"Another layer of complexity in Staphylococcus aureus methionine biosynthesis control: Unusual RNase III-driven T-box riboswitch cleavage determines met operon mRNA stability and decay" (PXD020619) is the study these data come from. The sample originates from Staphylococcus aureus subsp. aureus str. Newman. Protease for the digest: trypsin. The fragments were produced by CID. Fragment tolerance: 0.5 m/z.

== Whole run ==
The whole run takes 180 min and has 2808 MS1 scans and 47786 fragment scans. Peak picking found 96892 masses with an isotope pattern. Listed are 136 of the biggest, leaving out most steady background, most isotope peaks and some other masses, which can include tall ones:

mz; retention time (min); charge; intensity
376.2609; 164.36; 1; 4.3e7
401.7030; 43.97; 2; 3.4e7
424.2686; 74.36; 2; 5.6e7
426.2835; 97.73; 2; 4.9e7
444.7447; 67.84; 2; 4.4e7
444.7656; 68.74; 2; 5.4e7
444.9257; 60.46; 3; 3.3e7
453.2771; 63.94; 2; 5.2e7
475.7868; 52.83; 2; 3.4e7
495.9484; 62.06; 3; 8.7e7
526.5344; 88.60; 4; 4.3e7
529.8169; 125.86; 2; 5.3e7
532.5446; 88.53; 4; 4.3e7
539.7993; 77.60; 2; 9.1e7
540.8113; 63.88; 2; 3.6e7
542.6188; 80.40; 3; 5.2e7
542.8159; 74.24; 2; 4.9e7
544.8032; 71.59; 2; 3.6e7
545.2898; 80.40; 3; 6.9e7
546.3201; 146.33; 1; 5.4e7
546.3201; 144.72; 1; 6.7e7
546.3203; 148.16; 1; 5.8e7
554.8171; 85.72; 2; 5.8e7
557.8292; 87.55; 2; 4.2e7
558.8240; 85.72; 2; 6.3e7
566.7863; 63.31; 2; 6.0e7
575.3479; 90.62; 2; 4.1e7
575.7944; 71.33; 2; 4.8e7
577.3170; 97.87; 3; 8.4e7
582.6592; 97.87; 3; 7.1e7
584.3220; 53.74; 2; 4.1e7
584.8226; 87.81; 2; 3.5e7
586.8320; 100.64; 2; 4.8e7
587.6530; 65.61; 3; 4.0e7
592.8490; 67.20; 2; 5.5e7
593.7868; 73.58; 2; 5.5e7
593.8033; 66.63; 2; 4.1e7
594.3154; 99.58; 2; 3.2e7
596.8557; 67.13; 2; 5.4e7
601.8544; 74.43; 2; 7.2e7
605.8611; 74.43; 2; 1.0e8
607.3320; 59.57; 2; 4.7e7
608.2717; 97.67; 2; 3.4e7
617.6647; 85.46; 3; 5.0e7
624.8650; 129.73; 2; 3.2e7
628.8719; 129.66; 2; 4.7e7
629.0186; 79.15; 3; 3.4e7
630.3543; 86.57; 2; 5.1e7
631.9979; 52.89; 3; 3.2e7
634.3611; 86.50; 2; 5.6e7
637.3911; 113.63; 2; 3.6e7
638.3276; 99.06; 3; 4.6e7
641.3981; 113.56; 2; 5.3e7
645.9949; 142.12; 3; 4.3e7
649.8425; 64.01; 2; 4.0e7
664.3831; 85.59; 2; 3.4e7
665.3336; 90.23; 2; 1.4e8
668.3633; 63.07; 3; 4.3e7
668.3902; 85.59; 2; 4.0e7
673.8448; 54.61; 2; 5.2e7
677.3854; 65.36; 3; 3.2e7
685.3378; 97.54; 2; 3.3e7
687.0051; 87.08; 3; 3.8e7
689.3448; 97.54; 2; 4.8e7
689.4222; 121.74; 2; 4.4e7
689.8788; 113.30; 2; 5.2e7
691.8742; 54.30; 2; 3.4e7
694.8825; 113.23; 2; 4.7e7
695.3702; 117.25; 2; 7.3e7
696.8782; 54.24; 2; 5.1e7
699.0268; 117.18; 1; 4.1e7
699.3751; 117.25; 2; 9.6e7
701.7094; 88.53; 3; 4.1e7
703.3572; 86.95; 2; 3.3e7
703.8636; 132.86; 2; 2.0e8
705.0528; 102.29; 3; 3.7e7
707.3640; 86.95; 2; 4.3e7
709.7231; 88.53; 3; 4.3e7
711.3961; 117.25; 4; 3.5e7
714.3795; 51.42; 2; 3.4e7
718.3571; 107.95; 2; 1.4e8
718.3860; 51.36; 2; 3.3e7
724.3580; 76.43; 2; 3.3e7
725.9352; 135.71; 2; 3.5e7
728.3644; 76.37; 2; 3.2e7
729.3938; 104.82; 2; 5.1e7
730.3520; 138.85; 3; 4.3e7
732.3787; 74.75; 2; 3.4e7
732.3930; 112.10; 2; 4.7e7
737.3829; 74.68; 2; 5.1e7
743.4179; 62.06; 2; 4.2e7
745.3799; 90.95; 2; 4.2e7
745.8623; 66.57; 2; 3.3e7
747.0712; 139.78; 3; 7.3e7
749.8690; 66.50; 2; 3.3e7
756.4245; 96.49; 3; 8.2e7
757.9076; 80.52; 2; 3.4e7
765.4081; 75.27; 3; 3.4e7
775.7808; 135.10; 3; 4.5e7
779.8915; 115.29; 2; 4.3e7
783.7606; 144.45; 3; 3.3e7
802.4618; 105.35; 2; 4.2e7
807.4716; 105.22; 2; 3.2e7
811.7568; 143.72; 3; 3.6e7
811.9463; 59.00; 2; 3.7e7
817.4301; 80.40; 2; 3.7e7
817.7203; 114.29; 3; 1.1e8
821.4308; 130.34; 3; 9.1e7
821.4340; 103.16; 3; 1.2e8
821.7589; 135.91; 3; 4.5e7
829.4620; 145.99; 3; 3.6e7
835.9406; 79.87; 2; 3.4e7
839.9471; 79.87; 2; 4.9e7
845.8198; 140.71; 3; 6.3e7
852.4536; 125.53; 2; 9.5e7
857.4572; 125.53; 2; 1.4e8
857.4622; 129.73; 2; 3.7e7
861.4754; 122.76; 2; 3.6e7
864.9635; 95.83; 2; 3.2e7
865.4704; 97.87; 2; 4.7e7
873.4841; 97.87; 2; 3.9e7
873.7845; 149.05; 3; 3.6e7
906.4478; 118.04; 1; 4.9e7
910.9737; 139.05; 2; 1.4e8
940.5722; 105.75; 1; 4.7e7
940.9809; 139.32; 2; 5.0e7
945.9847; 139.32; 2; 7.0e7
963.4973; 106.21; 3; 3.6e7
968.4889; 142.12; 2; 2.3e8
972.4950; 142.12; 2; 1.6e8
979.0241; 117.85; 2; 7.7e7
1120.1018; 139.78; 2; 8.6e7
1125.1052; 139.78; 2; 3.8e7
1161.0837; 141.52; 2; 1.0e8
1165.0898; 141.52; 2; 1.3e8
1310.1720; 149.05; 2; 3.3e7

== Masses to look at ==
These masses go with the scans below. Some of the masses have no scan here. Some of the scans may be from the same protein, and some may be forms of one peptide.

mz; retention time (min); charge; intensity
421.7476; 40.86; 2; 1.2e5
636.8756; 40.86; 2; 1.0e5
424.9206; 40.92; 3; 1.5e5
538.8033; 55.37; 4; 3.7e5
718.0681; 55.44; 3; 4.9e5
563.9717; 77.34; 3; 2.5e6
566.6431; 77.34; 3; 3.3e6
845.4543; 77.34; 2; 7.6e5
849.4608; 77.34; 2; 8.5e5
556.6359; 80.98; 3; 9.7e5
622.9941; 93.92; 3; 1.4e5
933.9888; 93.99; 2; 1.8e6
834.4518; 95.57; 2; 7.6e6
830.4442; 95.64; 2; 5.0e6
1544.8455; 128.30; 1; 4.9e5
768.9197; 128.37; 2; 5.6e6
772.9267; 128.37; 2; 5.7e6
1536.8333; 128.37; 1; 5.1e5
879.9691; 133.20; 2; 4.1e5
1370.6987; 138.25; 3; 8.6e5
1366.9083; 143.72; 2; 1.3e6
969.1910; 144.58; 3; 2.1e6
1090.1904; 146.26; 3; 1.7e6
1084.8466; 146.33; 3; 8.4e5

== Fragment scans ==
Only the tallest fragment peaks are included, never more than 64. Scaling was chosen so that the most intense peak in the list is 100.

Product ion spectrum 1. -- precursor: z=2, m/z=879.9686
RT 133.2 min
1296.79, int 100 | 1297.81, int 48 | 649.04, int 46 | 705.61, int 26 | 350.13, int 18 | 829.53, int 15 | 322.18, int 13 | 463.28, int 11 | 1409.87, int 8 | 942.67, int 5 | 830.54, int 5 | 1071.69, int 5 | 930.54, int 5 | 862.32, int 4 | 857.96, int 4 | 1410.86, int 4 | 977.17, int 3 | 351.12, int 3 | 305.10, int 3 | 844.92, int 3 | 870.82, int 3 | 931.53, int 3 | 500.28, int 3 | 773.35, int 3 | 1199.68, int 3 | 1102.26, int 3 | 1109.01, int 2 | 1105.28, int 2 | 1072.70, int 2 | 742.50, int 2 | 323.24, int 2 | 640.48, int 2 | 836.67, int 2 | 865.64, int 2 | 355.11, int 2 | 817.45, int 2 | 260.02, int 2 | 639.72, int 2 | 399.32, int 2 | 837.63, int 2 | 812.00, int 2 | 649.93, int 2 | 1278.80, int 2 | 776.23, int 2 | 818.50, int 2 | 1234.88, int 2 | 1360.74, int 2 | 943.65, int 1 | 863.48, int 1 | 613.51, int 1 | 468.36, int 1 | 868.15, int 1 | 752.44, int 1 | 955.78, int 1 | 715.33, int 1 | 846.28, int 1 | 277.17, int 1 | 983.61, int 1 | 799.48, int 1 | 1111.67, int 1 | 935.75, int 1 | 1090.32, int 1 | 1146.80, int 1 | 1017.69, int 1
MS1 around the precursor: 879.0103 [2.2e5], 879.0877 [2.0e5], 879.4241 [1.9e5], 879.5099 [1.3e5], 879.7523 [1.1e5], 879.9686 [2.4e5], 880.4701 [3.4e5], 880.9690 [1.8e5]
Labelled peaks:
399.32,y3 +LTR[Label:13C(6)15N(4)]
500.28,y4 +T
742.50,y6 +EL
829.53,y7 +S
942.67,y8 +I
1071.69,y9 +E
1199.68,y10 +Q
1296.79,y11 +P
649.04,y11++
1409.87,y12 +I
705.61,y12++
350.13,b2 +WY
463.28,b3 +I
930.54,b7
1360.74,b11
322.18,a2
351.12,b2 isotope
830.54,y7 isotope
931.53,b7 isotope
943.65,y8 isotope
1072.70,y9 isotope
1297.81,y11 isotope
1410.86,y12 isotope
Possible peptides:
1. WYIPQEISELTLTR[Label:13C(6)15N(4)] [confident, 99%]

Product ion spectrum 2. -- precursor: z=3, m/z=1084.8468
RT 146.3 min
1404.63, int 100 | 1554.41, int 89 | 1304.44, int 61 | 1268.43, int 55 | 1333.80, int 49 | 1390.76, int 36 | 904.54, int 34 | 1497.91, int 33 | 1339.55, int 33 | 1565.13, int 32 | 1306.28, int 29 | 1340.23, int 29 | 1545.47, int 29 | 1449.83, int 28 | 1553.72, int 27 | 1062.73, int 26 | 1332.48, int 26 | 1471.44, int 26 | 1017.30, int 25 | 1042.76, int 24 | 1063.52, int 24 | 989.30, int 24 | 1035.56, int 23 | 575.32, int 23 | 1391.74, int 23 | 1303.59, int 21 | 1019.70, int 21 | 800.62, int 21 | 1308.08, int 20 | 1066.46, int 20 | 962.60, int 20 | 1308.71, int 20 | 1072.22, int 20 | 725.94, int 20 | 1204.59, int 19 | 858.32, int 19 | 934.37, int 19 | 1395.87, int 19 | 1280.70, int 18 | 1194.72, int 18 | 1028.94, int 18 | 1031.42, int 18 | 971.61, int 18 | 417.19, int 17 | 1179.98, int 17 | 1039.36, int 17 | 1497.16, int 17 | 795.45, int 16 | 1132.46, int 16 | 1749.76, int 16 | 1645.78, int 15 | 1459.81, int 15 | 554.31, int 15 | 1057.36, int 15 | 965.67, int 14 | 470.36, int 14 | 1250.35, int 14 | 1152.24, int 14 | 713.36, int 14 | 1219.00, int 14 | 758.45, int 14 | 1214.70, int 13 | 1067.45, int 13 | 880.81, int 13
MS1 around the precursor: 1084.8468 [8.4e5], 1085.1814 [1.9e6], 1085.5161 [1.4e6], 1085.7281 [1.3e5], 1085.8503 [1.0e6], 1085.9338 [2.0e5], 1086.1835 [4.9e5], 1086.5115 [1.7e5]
Labelled peaks:
575.32,y4
1333.80,y12
1390.76,y13 +G
1017.30,y19++
725.94,b13++
1749.76,b16 +IGE
989.30,b19++ +IGG
1268.43,b24++
1304.44,b25++ +A
1339.55,b26++ +A
1404.63,b27++ +E
1497.16,b28++ +W
1553.72,b29++ +I
904.54,b8-H2O
1391.74,y13 isotope
Possible peptides:
1. AFNEDDETKAVVMIGEIGGTAEEEAAEWIK [confident, 99%]

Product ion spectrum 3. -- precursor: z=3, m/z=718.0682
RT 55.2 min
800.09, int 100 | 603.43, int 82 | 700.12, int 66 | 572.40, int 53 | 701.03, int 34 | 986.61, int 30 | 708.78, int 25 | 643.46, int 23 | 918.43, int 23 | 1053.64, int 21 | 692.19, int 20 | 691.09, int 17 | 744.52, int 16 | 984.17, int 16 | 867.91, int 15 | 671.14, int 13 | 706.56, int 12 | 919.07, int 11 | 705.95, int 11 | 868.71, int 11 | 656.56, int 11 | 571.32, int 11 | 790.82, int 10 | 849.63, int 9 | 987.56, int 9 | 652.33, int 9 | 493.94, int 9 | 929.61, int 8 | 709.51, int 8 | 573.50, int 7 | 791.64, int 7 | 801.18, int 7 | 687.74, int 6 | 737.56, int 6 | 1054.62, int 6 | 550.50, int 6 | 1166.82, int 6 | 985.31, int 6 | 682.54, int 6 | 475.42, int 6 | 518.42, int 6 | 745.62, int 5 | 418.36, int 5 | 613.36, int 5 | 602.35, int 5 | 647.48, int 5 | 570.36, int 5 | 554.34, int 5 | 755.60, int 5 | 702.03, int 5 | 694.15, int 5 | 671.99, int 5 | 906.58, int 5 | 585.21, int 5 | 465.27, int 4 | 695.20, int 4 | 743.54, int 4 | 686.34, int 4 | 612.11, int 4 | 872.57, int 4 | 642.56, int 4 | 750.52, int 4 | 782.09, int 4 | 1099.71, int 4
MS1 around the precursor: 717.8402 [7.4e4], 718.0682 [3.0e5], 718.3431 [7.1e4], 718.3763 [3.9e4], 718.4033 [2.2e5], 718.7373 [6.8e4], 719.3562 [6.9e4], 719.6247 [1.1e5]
Labelled peaks:
475.42,y4
572.40,y5 +P
643.46,y6 +A
744.52,y7 +T
872.57,y8 +Q
929.61,y9 +G
986.61,y10 +G
493.94,y10++
1099.71,y11 +I
550.50,y11++
652.33,y13++ +GF
800.09,y16++ +PVV
867.91,y17++ +K[Label:13C(6)15N(2)]
918.43,y18++ +T
984.17,y19++ +M
656.56,y19+++
418.36,b4
554.34,b5 +K[Label:13C(6)15N(2)]
750.52,b7 +PV
849.63,b8 +V
906.58,b9 +G
1053.64,b10 +F
1166.82,b11 +I
755.60,b15++
603.43,b12-H2O++
573.50,y5 isotope
745.62,y7 isotope
987.56,y10 isotope
1054.62,b10 isotope
Possible peptides:
1. ANMTK[Label:13C(6)15N(2)]PVVGFIGGQTAPPGK[Label:13C(6)15N(2)]R[Label:13C(6)15N(4)] [confident, 99%]

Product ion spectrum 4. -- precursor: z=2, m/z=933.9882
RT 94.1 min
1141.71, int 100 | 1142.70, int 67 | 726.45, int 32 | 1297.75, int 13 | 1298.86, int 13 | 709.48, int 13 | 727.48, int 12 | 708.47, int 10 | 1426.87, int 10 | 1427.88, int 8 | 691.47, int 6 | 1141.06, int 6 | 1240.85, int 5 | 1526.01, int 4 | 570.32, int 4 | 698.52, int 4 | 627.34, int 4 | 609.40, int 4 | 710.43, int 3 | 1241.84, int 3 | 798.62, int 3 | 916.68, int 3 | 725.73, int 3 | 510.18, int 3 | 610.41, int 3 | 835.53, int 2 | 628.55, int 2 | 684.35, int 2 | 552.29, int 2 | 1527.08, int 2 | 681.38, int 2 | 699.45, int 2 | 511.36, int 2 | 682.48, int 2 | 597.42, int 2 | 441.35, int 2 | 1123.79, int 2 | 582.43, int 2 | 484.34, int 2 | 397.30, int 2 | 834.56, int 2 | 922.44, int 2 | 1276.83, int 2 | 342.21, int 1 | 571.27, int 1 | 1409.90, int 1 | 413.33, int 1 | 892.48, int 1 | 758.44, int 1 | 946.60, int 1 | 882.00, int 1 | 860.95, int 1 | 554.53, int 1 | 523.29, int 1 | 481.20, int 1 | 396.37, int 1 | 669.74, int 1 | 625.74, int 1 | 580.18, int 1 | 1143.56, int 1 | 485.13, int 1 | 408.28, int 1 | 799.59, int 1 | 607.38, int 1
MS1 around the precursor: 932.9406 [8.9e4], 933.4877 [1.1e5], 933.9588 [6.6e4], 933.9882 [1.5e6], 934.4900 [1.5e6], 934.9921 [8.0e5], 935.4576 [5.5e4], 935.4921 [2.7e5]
Labelled peaks:
684.35,y6
798.62,y7 +N
1141.71,y10 +PVF
1240.85,y11 +V
1297.75,y12 +G
1426.87,y13 +E
1526.01,y14 +V
570.32,b6
627.34,b7 +G
726.45,b8 +V
552.29,b6-H2O
609.40,b7-H2O
708.47,b8-H2O
709.48,b8-NH3
698.52,a8
571.27,b6 isotope
710.43,b8-NH3 isotope
727.48,b8 isotope
799.59,y7 isotope
1142.70,y10 isotope
1241.84,y11 isotope
1298.86,y12 isotope
1427.88,y13 isotope
1527.08,y14 isotope
Possible peptides:
1. GGQVVEGVPVFNTVEEAK[Label:13C(6)15N(2)] [confident, 99%]

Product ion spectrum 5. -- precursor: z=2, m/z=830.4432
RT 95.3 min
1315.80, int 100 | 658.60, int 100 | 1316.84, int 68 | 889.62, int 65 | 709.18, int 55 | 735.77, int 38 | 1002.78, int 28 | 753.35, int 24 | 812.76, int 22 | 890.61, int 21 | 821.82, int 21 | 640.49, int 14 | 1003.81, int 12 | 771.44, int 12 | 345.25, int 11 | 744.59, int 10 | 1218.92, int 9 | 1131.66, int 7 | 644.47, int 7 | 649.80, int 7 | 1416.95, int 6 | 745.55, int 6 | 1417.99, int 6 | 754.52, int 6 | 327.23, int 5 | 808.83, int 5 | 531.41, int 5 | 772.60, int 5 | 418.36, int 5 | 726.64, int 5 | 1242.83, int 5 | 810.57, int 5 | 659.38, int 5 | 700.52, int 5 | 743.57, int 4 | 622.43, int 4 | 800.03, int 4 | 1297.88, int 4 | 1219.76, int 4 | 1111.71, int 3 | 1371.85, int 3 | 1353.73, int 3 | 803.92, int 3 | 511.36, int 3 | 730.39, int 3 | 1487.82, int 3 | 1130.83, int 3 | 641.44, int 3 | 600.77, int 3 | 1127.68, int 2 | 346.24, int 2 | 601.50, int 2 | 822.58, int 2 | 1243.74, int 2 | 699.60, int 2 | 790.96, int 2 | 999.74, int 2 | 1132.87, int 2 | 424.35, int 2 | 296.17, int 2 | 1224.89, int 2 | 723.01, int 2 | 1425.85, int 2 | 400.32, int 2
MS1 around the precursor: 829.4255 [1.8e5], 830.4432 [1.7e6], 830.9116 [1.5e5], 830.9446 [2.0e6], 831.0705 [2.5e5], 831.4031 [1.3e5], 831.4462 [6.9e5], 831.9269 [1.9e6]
Labelled peaks:
418.36,y4
531.41,y5 +I
644.47,y6 +L
889.62,y9 +GST
1002.78,y10 +I
1131.66,y11 +E
1218.92,y12 +S
1315.80,y13 +P
1416.95,y14 +T
709.18,y14++
1487.82,y15 +A
744.59,y15++
345.25,b4
771.44,b8
1242.83,b13
1371.85,b14 +E
400.32,y4-H2O
1297.88,y13-H2O
735.77,y15-H2O++
327.23,b4-H2O
424.35,b5-H2O
511.36,b6-H2O
640.49,b7-H2O
753.35,b8-H2O
810.57,b9-H2O
1111.71,b12-H2O
1224.89,b13-H2O
1353.73,b14-H2O
1425.85,b15-NH3
743.57,a8
658.60,b7 or y13++
821.82,precursor-H2O++
641.44,b7-H2O isotope
754.52,b8-H2O isotope
772.60,b8 isotope
890.61,y9 isotope
1003.81,y10 isotope
1219.76,y12 isotope
1243.74,b13 isotope
1316.84,y13 isotope
1417.99,y14 isotope
Possible peptides:
1. TAATPSEIGSTLIEAAK [confident, 99%]

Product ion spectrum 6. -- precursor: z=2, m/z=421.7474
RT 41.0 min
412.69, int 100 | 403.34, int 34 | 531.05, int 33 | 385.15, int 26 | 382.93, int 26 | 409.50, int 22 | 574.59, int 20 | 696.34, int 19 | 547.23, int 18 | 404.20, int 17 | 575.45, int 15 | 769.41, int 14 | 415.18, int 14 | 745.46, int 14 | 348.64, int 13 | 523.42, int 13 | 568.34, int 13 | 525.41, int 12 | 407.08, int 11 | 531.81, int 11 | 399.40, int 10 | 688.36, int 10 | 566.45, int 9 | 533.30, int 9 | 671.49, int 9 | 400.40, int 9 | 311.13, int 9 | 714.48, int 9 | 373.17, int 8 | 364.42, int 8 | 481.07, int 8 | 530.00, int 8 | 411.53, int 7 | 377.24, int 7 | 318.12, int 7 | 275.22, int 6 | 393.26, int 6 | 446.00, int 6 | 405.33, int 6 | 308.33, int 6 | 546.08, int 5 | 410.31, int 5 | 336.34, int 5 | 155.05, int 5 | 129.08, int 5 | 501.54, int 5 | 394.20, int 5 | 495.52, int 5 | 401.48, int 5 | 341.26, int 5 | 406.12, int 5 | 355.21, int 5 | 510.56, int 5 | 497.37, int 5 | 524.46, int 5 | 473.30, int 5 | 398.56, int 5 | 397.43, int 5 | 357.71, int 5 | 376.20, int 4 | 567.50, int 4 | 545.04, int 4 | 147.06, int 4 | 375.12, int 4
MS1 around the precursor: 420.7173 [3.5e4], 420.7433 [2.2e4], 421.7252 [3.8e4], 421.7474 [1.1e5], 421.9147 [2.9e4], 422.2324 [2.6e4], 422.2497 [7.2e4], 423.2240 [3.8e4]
Labelled peaks:
147.06,y1 +K
275.22,y2 +K
525.41,y4 +IH
688.36,y5 +Y
745.46,y6 +G
373.17,y6++
155.05,b2 +PG
318.12,b3 +Y
568.34,b5 +IH
696.34,b6 +K
671.49,y5-NH3
412.69,precursor-H2O++
Possible peptides:
1. PGYIHKK [confident, 99%]

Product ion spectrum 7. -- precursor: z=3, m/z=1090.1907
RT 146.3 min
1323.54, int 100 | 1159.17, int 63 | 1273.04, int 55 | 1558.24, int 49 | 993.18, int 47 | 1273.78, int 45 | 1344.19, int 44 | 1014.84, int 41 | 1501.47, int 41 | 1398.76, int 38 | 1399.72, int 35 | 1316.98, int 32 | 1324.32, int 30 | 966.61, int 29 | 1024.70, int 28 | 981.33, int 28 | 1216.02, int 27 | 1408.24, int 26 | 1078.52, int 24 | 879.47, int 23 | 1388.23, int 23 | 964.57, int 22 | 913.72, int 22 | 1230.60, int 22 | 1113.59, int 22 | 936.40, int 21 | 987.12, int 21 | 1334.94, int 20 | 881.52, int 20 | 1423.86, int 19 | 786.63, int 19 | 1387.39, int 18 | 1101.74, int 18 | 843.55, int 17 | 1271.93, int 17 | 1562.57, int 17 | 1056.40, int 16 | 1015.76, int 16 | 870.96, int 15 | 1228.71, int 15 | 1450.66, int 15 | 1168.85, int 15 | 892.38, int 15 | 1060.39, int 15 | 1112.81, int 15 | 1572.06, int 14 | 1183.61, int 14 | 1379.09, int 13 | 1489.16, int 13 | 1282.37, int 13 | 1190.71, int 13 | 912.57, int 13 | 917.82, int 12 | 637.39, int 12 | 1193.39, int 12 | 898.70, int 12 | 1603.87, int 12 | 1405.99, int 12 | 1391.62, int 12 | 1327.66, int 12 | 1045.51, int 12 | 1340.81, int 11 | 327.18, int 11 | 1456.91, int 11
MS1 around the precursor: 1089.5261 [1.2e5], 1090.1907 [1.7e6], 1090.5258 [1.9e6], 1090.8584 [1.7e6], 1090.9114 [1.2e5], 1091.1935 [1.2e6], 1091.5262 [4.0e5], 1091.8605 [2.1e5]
Labelled peaks:
1183.61,y10
1398.76,y13 +GGT
1228.71,b11
1327.66,b12 +V
786.63,b14++ +MI
879.47,b16++ +GE
964.57,b18++ +IG
993.18,b19++ +G
1273.04,b24++
1408.24,b27++ +AAE
1501.47,b28++ +W
637.39,y5-NH3
1399.72,y13 isotope
Possible peptides:
1. AFNEDDETK[Label:13C(6)15N(2)]AVVMIGEIGGTAEEEAAEWIK[Label:13C(6)15N(2)] [probable, 90%]

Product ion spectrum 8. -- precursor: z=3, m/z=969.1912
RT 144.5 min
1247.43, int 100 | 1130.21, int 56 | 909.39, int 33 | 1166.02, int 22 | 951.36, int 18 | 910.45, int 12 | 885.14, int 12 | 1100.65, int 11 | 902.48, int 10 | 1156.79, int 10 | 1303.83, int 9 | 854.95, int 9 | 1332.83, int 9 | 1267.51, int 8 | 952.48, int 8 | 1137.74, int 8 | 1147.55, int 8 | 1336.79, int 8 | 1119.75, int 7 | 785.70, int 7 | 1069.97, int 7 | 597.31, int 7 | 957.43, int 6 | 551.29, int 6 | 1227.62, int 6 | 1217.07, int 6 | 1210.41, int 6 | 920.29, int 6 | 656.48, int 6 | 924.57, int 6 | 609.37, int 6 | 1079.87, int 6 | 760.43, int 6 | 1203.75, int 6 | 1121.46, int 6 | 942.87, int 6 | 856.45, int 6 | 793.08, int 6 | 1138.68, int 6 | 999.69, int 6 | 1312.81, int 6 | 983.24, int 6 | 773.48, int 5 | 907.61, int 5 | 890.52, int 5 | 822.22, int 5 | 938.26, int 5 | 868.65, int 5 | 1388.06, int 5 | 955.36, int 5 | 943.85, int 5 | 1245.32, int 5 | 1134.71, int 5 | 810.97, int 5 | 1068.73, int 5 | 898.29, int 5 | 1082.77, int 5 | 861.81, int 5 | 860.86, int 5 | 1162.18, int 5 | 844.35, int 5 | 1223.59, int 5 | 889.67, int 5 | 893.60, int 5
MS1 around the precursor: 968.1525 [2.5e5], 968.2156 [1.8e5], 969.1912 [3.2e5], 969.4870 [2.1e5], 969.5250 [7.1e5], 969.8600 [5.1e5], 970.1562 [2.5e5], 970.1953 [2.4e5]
Labelled peaks:
909.39,y8
1137.74,y10 +DI
1130.21,y20++
1166.02,y21++ +A
1247.43,y22++ +Y
885.14,b16++
1156.79,y21-H2O++
910.45,y8 isotope
1138.68,y10 isotope
Possible peptides:
1. DIAIYAPLTGEFVK[Label:13C(6)15N(2)]IEDIPDPVFAQK[Label:13C(6)15N(2)] [likely, 75%]

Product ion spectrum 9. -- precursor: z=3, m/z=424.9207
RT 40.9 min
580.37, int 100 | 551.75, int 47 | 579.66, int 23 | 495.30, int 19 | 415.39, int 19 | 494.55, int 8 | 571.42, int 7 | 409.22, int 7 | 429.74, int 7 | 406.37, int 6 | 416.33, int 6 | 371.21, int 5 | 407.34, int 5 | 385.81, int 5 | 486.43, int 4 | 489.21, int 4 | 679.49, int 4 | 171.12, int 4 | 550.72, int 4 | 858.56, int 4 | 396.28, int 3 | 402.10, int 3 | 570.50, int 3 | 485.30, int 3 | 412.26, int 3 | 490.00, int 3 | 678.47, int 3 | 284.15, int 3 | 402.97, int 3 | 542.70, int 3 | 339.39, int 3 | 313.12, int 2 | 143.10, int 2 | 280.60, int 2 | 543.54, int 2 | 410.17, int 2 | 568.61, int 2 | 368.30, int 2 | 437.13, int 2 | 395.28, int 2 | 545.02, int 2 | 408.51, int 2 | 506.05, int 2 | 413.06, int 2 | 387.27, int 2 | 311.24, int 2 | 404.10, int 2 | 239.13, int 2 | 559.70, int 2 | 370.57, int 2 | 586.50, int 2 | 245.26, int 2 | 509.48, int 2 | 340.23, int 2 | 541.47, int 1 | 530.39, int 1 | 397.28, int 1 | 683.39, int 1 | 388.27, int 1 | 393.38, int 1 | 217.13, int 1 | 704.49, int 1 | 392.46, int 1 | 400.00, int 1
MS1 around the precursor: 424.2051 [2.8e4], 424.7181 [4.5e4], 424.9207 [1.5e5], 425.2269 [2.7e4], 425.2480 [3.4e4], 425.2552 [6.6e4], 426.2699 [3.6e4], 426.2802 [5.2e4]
Labelled peaks:
858.56,y7
429.74,y7++
495.30,y8++ +M
551.75,y9++ +I
580.37,y10++ +G
171.12,b2 +IG
284.15,b3 +I
415.39,b4 +M
416.33,b4 isotope
Possible peptides:
1. IGIMPGYIHK[Label:13C(6)15N(2)]K[Label:13C(6)15N(2)] [confident, 99%]

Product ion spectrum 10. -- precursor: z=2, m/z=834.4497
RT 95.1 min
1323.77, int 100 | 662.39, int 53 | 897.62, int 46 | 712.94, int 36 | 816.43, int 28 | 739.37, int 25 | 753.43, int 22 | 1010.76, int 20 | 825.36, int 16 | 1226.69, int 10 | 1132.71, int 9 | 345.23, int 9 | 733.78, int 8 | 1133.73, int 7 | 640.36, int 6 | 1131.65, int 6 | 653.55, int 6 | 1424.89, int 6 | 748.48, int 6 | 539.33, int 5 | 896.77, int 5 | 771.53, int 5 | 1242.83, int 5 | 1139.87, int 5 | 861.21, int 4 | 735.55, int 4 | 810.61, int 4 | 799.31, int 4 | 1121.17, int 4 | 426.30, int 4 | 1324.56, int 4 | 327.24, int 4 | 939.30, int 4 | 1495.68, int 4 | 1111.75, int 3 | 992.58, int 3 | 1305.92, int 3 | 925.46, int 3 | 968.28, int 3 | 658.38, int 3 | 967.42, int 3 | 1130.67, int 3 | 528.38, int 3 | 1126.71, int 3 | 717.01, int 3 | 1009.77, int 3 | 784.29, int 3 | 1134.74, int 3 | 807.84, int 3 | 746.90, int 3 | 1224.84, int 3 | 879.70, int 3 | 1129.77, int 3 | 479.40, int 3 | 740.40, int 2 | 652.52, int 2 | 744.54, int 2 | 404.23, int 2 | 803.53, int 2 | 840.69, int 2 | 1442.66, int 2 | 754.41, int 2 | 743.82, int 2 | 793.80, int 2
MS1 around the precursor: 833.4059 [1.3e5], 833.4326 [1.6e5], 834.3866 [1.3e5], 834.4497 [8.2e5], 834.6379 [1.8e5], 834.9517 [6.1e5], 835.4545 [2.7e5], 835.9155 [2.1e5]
Relative to scan 5, this peptide measures about 8.01 Da heavier. Recurring here: scan 5's b4, b8 and b13. Shifted by that mass: scan 5's y4 to 426.30, y5 to 539.33, y6 to 652.52, y9 to 897.62, y10 to 1010.76.
Labelled peaks:
426.30,y4
539.33,y5 +I
652.52,y6 +L
840.69,y8 +ST
897.62,y9 +G
1010.76,y10 +I
1139.87,y11 +E
1226.69,y12 +S
1323.77,y13 +P
662.39,y13++
712.94,y14++ +T
345.23,b4
658.38,b7 +PSE
771.53,b8 +I
1129.77,b12
1242.83,b13 +I
735.55,y7-H2O
879.70,y9-H2O
1305.92,y13-H2O
739.37,y15-H2O++
327.24,b4-H2O
640.36,b7-H2O
810.61,b9-H2O
1111.75,b12-H2O
1224.84,b13-H2O
753.43,y7 or b8-H2O
825.36,precursor-H2O++
Possible peptides:
1. TAATPSEIGSTLIEAAK[Label:13C(6)15N(2)] [confident, 99%]

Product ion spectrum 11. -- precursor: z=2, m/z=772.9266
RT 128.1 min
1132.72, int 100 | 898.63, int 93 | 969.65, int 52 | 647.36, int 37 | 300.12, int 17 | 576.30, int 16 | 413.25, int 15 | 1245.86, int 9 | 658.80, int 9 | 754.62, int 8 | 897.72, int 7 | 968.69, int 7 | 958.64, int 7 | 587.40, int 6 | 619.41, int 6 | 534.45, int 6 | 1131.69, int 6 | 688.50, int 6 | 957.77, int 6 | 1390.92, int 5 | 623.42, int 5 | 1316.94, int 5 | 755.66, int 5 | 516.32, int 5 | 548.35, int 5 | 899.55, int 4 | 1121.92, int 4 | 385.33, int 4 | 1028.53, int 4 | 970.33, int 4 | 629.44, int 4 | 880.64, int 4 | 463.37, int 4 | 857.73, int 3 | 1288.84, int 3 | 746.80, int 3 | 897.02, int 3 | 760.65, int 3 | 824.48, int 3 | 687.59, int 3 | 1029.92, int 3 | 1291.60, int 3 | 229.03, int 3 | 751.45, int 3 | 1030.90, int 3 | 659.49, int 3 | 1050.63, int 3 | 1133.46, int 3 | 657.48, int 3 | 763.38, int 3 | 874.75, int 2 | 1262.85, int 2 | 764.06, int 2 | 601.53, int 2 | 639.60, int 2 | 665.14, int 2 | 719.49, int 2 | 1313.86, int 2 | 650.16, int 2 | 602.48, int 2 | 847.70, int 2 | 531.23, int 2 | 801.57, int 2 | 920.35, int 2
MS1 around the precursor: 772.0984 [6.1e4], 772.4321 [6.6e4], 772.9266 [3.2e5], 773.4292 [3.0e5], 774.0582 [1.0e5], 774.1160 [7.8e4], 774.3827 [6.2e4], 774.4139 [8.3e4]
Labelled peaks:
587.40,y5
688.50,y6 +T
801.57,y7 +L
898.63,y8 +P
969.65,y9 +A
1132.72,y10 +Y
1245.86,y11 +I
1316.94,y12 +A
658.80,y12++
300.12,b3 +DIA
413.25,b4 +I
576.30,b5 +Y
647.36,b6 +A
857.73,b8 +PL
958.64,b9 +T
1390.92,b13
880.64,y8-H2O
629.44,b6-H2O
385.33,a4
548.35,a5
619.41,a6
764.06,precursor-H2O++
899.55,y8 isotope
Possible peptides:
1. DIAIYAPLTGEFVK[Label:13C(6)15N(2)] [confident, 99%]

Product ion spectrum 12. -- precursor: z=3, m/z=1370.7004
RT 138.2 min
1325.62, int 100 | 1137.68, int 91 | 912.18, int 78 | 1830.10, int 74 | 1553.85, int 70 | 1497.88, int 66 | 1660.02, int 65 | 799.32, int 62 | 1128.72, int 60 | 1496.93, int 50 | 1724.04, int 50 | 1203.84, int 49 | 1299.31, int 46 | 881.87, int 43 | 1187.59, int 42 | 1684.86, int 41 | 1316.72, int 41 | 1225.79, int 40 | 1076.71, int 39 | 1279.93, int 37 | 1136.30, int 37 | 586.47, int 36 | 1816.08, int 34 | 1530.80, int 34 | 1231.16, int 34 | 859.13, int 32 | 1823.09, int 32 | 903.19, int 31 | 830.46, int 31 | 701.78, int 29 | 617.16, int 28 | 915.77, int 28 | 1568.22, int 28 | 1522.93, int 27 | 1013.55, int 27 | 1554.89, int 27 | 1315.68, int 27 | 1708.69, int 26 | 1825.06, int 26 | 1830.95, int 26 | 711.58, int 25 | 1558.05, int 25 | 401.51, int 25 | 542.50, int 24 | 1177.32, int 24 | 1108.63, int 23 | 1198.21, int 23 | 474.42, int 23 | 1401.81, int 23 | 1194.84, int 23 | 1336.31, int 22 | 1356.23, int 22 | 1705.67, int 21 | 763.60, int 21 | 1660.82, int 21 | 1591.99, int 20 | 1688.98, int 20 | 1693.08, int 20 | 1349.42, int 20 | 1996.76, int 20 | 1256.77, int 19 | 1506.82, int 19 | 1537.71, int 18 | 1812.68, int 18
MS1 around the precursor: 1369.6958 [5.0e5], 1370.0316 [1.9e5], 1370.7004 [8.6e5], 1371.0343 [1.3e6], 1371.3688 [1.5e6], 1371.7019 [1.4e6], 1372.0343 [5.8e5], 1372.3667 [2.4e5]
Labelled peaks:
1128.72,y10
1496.93,y14
1553.85,y15 +G
1724.04,y17 +GI
1823.09,y18 +V
912.18,y18++
1187.59,b11
1401.81,b13 +LT
701.78,b13++
1530.80,b14 +E
1660.02,b15 +E
830.46,b15++
859.13,b16++ +G
1830.10,b17 +I
915.77,b17++
1336.31,b27++
1684.86,b34++
1688.98,a16
1554.89,y15 isotope
1660.82,b15 isotope
1830.95,b17 isotope
Possible peptides:
1. SGTLTYEAVHQLTEEGIGQTTAVGIGGDPVNGTNFIDVLK[Label:13C(6)15N(2)] [probable, 90%]

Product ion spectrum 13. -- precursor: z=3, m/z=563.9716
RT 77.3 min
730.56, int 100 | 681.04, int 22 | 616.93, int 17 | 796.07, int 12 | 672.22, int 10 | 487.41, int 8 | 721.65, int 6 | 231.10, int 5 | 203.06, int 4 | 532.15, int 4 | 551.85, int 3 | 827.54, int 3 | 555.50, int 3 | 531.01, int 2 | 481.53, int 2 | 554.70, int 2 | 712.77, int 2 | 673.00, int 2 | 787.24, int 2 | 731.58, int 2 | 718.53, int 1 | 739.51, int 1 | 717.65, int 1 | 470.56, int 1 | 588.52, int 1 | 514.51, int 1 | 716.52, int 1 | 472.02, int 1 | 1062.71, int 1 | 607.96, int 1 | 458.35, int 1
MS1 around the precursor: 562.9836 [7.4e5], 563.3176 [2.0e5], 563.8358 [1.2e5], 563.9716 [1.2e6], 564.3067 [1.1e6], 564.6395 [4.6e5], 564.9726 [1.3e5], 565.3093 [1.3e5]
Labelled peaks:
616.93,y12++
681.04,y13++ +Q
730.56,y14++ +V
796.07,y15++ +M
531.01,y15+++
203.06,a2
672.22,y13-H2O++ or y13-NH3++
Possible peptides:
1. VMVQGITGSTALFHTK [confident, 99%]

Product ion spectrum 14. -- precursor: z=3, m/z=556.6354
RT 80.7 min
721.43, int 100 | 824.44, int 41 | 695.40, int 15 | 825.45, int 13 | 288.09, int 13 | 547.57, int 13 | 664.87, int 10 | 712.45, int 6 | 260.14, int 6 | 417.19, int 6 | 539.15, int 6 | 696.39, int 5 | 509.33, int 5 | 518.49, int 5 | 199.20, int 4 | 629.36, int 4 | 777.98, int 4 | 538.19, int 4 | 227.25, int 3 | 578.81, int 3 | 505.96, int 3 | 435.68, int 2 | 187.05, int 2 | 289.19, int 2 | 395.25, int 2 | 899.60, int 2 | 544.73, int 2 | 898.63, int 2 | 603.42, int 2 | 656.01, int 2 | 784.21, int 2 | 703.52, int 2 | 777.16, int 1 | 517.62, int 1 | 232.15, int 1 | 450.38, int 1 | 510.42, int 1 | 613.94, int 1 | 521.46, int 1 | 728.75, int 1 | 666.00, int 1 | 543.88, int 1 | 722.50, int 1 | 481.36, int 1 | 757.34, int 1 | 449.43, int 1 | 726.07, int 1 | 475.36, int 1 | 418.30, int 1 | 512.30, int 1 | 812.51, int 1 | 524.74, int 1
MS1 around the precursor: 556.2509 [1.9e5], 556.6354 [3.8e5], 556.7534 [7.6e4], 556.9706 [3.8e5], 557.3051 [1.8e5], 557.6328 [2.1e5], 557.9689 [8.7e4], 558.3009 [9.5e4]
Labelled peaks:
539.15,y5
505.96,y10++
721.43,b15++
Possible peptides:
1. TAATPSEIGSTLIEAAK[Label:13C(6)15N(2)] [possible, 45%]

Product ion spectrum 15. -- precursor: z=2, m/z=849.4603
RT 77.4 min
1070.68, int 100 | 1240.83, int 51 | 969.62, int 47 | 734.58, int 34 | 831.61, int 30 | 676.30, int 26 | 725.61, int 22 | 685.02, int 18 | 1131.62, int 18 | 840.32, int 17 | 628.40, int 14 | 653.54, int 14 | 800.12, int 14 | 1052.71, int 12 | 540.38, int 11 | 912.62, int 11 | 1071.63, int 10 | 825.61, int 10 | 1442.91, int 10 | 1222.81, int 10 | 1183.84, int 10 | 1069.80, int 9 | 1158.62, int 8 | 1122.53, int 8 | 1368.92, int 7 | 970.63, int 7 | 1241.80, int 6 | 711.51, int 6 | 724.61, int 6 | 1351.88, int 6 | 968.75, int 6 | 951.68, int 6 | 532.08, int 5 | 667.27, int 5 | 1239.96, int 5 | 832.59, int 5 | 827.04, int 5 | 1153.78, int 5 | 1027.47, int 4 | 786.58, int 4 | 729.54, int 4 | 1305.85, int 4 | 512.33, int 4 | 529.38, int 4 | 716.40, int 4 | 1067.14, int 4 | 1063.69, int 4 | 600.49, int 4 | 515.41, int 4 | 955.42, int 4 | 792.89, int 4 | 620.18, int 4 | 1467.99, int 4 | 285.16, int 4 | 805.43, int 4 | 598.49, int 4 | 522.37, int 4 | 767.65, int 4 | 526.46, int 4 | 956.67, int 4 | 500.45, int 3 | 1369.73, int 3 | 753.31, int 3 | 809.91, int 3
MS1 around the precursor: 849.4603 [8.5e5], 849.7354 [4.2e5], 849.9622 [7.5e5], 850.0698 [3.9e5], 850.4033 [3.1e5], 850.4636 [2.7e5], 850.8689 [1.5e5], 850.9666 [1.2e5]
Relative to scan 13, the neutral mass is about 8.01 Da heavier. Moved by the same mass, divided by the ion's charge: scan 13's y13++ to 685.02, y14++ to 734.58, y15++ to 800.12.
Labelled peaks:
540.38,y4
653.54,y5 +L
724.61,y6 +A
825.61,y7 +T
912.62,y8 +S
969.62,y9 +G
1070.68,y10 +T
1183.84,y11 +I
1240.83,y12 +G
1368.92,y13 +Q
685.02,y13++
1467.99,y14 +V
734.58,y14++
800.12,y15++ +M
515.41,b5
628.40,b6 +I
729.54,b7 +T
786.58,b8 +G
1158.62,b12
1305.85,b13 +F
1442.91,b14 +H
522.37,y4-H2O
951.68,y9-H2O
1052.71,y10-H2O
1222.81,y12-H2O
1351.88,y13-NH3
725.61,y14-H2O++
711.51,b7-H2O
600.49,a6
840.32,precursor-H2O++
970.63,y9 isotope
1071.63,y10 isotope
1241.80,y12 isotope
1369.73,y13 isotope
Possible peptides:
1. VMVQGITGSTALFHTK[Label:13C(6)15N(2)] [confident, 99%]

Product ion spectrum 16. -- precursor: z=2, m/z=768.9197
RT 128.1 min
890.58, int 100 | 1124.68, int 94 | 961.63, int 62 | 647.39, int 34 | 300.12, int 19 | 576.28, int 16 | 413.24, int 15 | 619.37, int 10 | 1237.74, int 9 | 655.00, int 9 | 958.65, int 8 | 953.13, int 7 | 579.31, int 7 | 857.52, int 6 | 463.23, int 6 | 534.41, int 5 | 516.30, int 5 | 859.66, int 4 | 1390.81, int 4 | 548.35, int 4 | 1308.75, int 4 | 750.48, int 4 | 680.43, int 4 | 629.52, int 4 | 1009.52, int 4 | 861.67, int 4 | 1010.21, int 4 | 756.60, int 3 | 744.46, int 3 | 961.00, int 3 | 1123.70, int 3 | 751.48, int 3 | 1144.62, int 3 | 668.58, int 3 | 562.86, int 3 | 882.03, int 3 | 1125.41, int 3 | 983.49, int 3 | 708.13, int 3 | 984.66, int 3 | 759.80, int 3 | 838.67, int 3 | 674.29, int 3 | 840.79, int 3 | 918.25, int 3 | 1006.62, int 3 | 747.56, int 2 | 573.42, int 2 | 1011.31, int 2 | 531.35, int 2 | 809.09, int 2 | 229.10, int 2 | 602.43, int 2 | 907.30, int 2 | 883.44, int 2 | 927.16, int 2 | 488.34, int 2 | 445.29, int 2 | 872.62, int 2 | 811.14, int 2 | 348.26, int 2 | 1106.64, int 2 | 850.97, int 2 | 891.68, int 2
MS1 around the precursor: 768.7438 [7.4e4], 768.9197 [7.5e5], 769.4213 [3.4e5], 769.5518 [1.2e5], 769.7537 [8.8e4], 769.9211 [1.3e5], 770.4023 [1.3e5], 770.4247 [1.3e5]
Relative to scan 11, this peptide measures about 8.01 Da lighter. Shared peaks include that scan's b3, b4, b5, b6, b8, b9 and b13. Shifted by that mass: that scan's y5 to 579.31, y6 to 680.43, y8 to 890.58, y9 to 961.63, y10 to 1124.68.
Labelled peaks:
579.31,y5
680.43,y6 +T
890.58,y8 +PL
961.63,y9 +A
1124.68,y10 +Y
562.86,y10++
1237.74,y11 +I
1308.75,y12 +A
655.00,y12++
229.10,b2 +DI
300.12,b3 +A
413.24,b4 +I
576.28,b5 +Y
647.39,b6 +A
744.46,b7 +P
857.52,b8 +L
958.65,b9 +T
1144.62,b11 +GE
1390.81,b13 +FV
872.62,y8-H2O
1106.64,y10-H2O
629.52,b6-H2O
548.35,a5
619.37,a6 or y11++
891.68,y8 isotope
Possible peptides:
1. DIAIYAPLTGEFVK [confident, 99%]

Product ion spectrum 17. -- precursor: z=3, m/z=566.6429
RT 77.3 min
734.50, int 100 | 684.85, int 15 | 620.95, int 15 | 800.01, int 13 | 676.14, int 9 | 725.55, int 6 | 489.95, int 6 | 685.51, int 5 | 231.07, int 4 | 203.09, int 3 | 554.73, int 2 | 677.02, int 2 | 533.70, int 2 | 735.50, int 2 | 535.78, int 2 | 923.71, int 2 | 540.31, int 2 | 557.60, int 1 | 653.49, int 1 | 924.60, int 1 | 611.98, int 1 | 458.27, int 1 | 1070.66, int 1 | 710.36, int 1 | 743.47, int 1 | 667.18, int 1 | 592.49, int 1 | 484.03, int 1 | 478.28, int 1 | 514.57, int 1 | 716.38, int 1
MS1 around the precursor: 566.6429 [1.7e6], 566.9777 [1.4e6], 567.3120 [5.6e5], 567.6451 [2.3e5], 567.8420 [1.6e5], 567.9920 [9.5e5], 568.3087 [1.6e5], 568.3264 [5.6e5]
The same neutral mass as scan 15, in a different charge state and at about the same time. Recurring here: scan 15's y13++, y14++ and y15++.
Labelled peaks:
620.95,y12++
684.85,y13++ +Q
734.50,y14++ +V
489.95,y14+++
800.01,y15++ +M
231.07,b2 +VM
676.14,y13-H2O++
725.55,y14-H2O++
203.09,a2
Possible peptides:
1. VMVQGITGSTALFHTK[Label:13C(6)15N(2)] [confident, 99%]

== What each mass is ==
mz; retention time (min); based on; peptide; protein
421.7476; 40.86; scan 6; PGYIHKK; sucD
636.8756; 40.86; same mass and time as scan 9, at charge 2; IGIMPGYIHK[Label:13C(6)15N(2)]K[Label:13C(6)15N(2)]; sucD
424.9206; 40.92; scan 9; IGIMPGYIHK[Label:13C(6)15N(2)]K[Label:13C(6)15N(2)]; sucD
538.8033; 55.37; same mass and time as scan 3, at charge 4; ANMTK[Label:13C(6)15N(2)]PVVGFIGGQTAPPGK[Label:13C(6)15N(2)]R[Label:13C(6)15N(4)]; sucD
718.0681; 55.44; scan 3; ANMTK[Label:13C(6)15N(2)]PVVGFIGGQTAPPGK[Label:13C(6)15N(2)]R[Label:13C(6)15N(4)]; sucD
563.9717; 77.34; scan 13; VMVQGITGSTALFHTK; sucD
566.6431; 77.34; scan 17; VMVQGITGSTALFHTK[Label:13C(6)15N(2)]; sucD
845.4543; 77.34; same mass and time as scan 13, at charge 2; VMVQGITGSTALFHTK; sucD
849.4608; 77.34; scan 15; VMVQGITGSTALFHTK[Label:13C(6)15N(2)]; sucD
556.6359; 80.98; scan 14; TAATPSEIGSTLIEAAK[Label:13C(6)15N(2)] (only a guess); sucD, if the peptide is right
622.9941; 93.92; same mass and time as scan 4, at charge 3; GGQVVEGVPVFNTVEEAK[Label:13C(6)15N(2)]; sucD
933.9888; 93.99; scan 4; GGQVVEGVPVFNTVEEAK[Label:13C(6)15N(2)]; sucD
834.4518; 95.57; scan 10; TAATPSEIGSTLIEAAK[Label:13C(6)15N(2)]; sucD
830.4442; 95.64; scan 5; TAATPSEIGSTLIEAAK; sucD
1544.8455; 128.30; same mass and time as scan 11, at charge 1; DIAIYAPLTGEFVK[Label:13C(6)15N(2)]; crr
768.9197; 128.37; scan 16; DIAIYAPLTGEFVK; crr
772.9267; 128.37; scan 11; DIAIYAPLTGEFVK[Label:13C(6)15N(2)]; crr
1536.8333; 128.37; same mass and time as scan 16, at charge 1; DIAIYAPLTGEFVK; crr
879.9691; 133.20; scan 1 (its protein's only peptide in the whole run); WYIPQEISELTLTR[Label:13C(6)15N(4)]; Uncharacterized protein (A0A0H3K5L3) (rests on one peptide)
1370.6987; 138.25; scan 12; SGTLTYEAVHQLTEEGIGQTTAVGIGGDPVNGTNFIDVLK[Label:13C(6)15N(2)]; sucD
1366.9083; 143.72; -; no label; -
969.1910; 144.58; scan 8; DIAIYAPLTGEFVK[Label:13C(6)15N(2)]IEDIPDPVFAQK[Label:13C(6)15N(2)] (uncertain); crr, if the peptide is right
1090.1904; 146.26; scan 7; AFNEDDETK[Label:13C(6)15N(2)]AVVMIGEIGGTAEEEAAEWIK[Label:13C(6)15N(2)]; sucD
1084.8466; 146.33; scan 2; AFNEDDETKAVVMIGEIGGTAEEEAAEWIK; sucD

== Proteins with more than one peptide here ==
- Scans 2, 3, 4, 5, 6, 7, 9, 10, 12, 13, 15 and 17: 8 peptides of Succinate--CoA ligase [ADP-forming] subunit alpha (sucD, P66866). These scans cover residues 11-26, 44-61, 135-145, 154-244 and 273-289 of its 302 residues. Scan 14 may belong here too.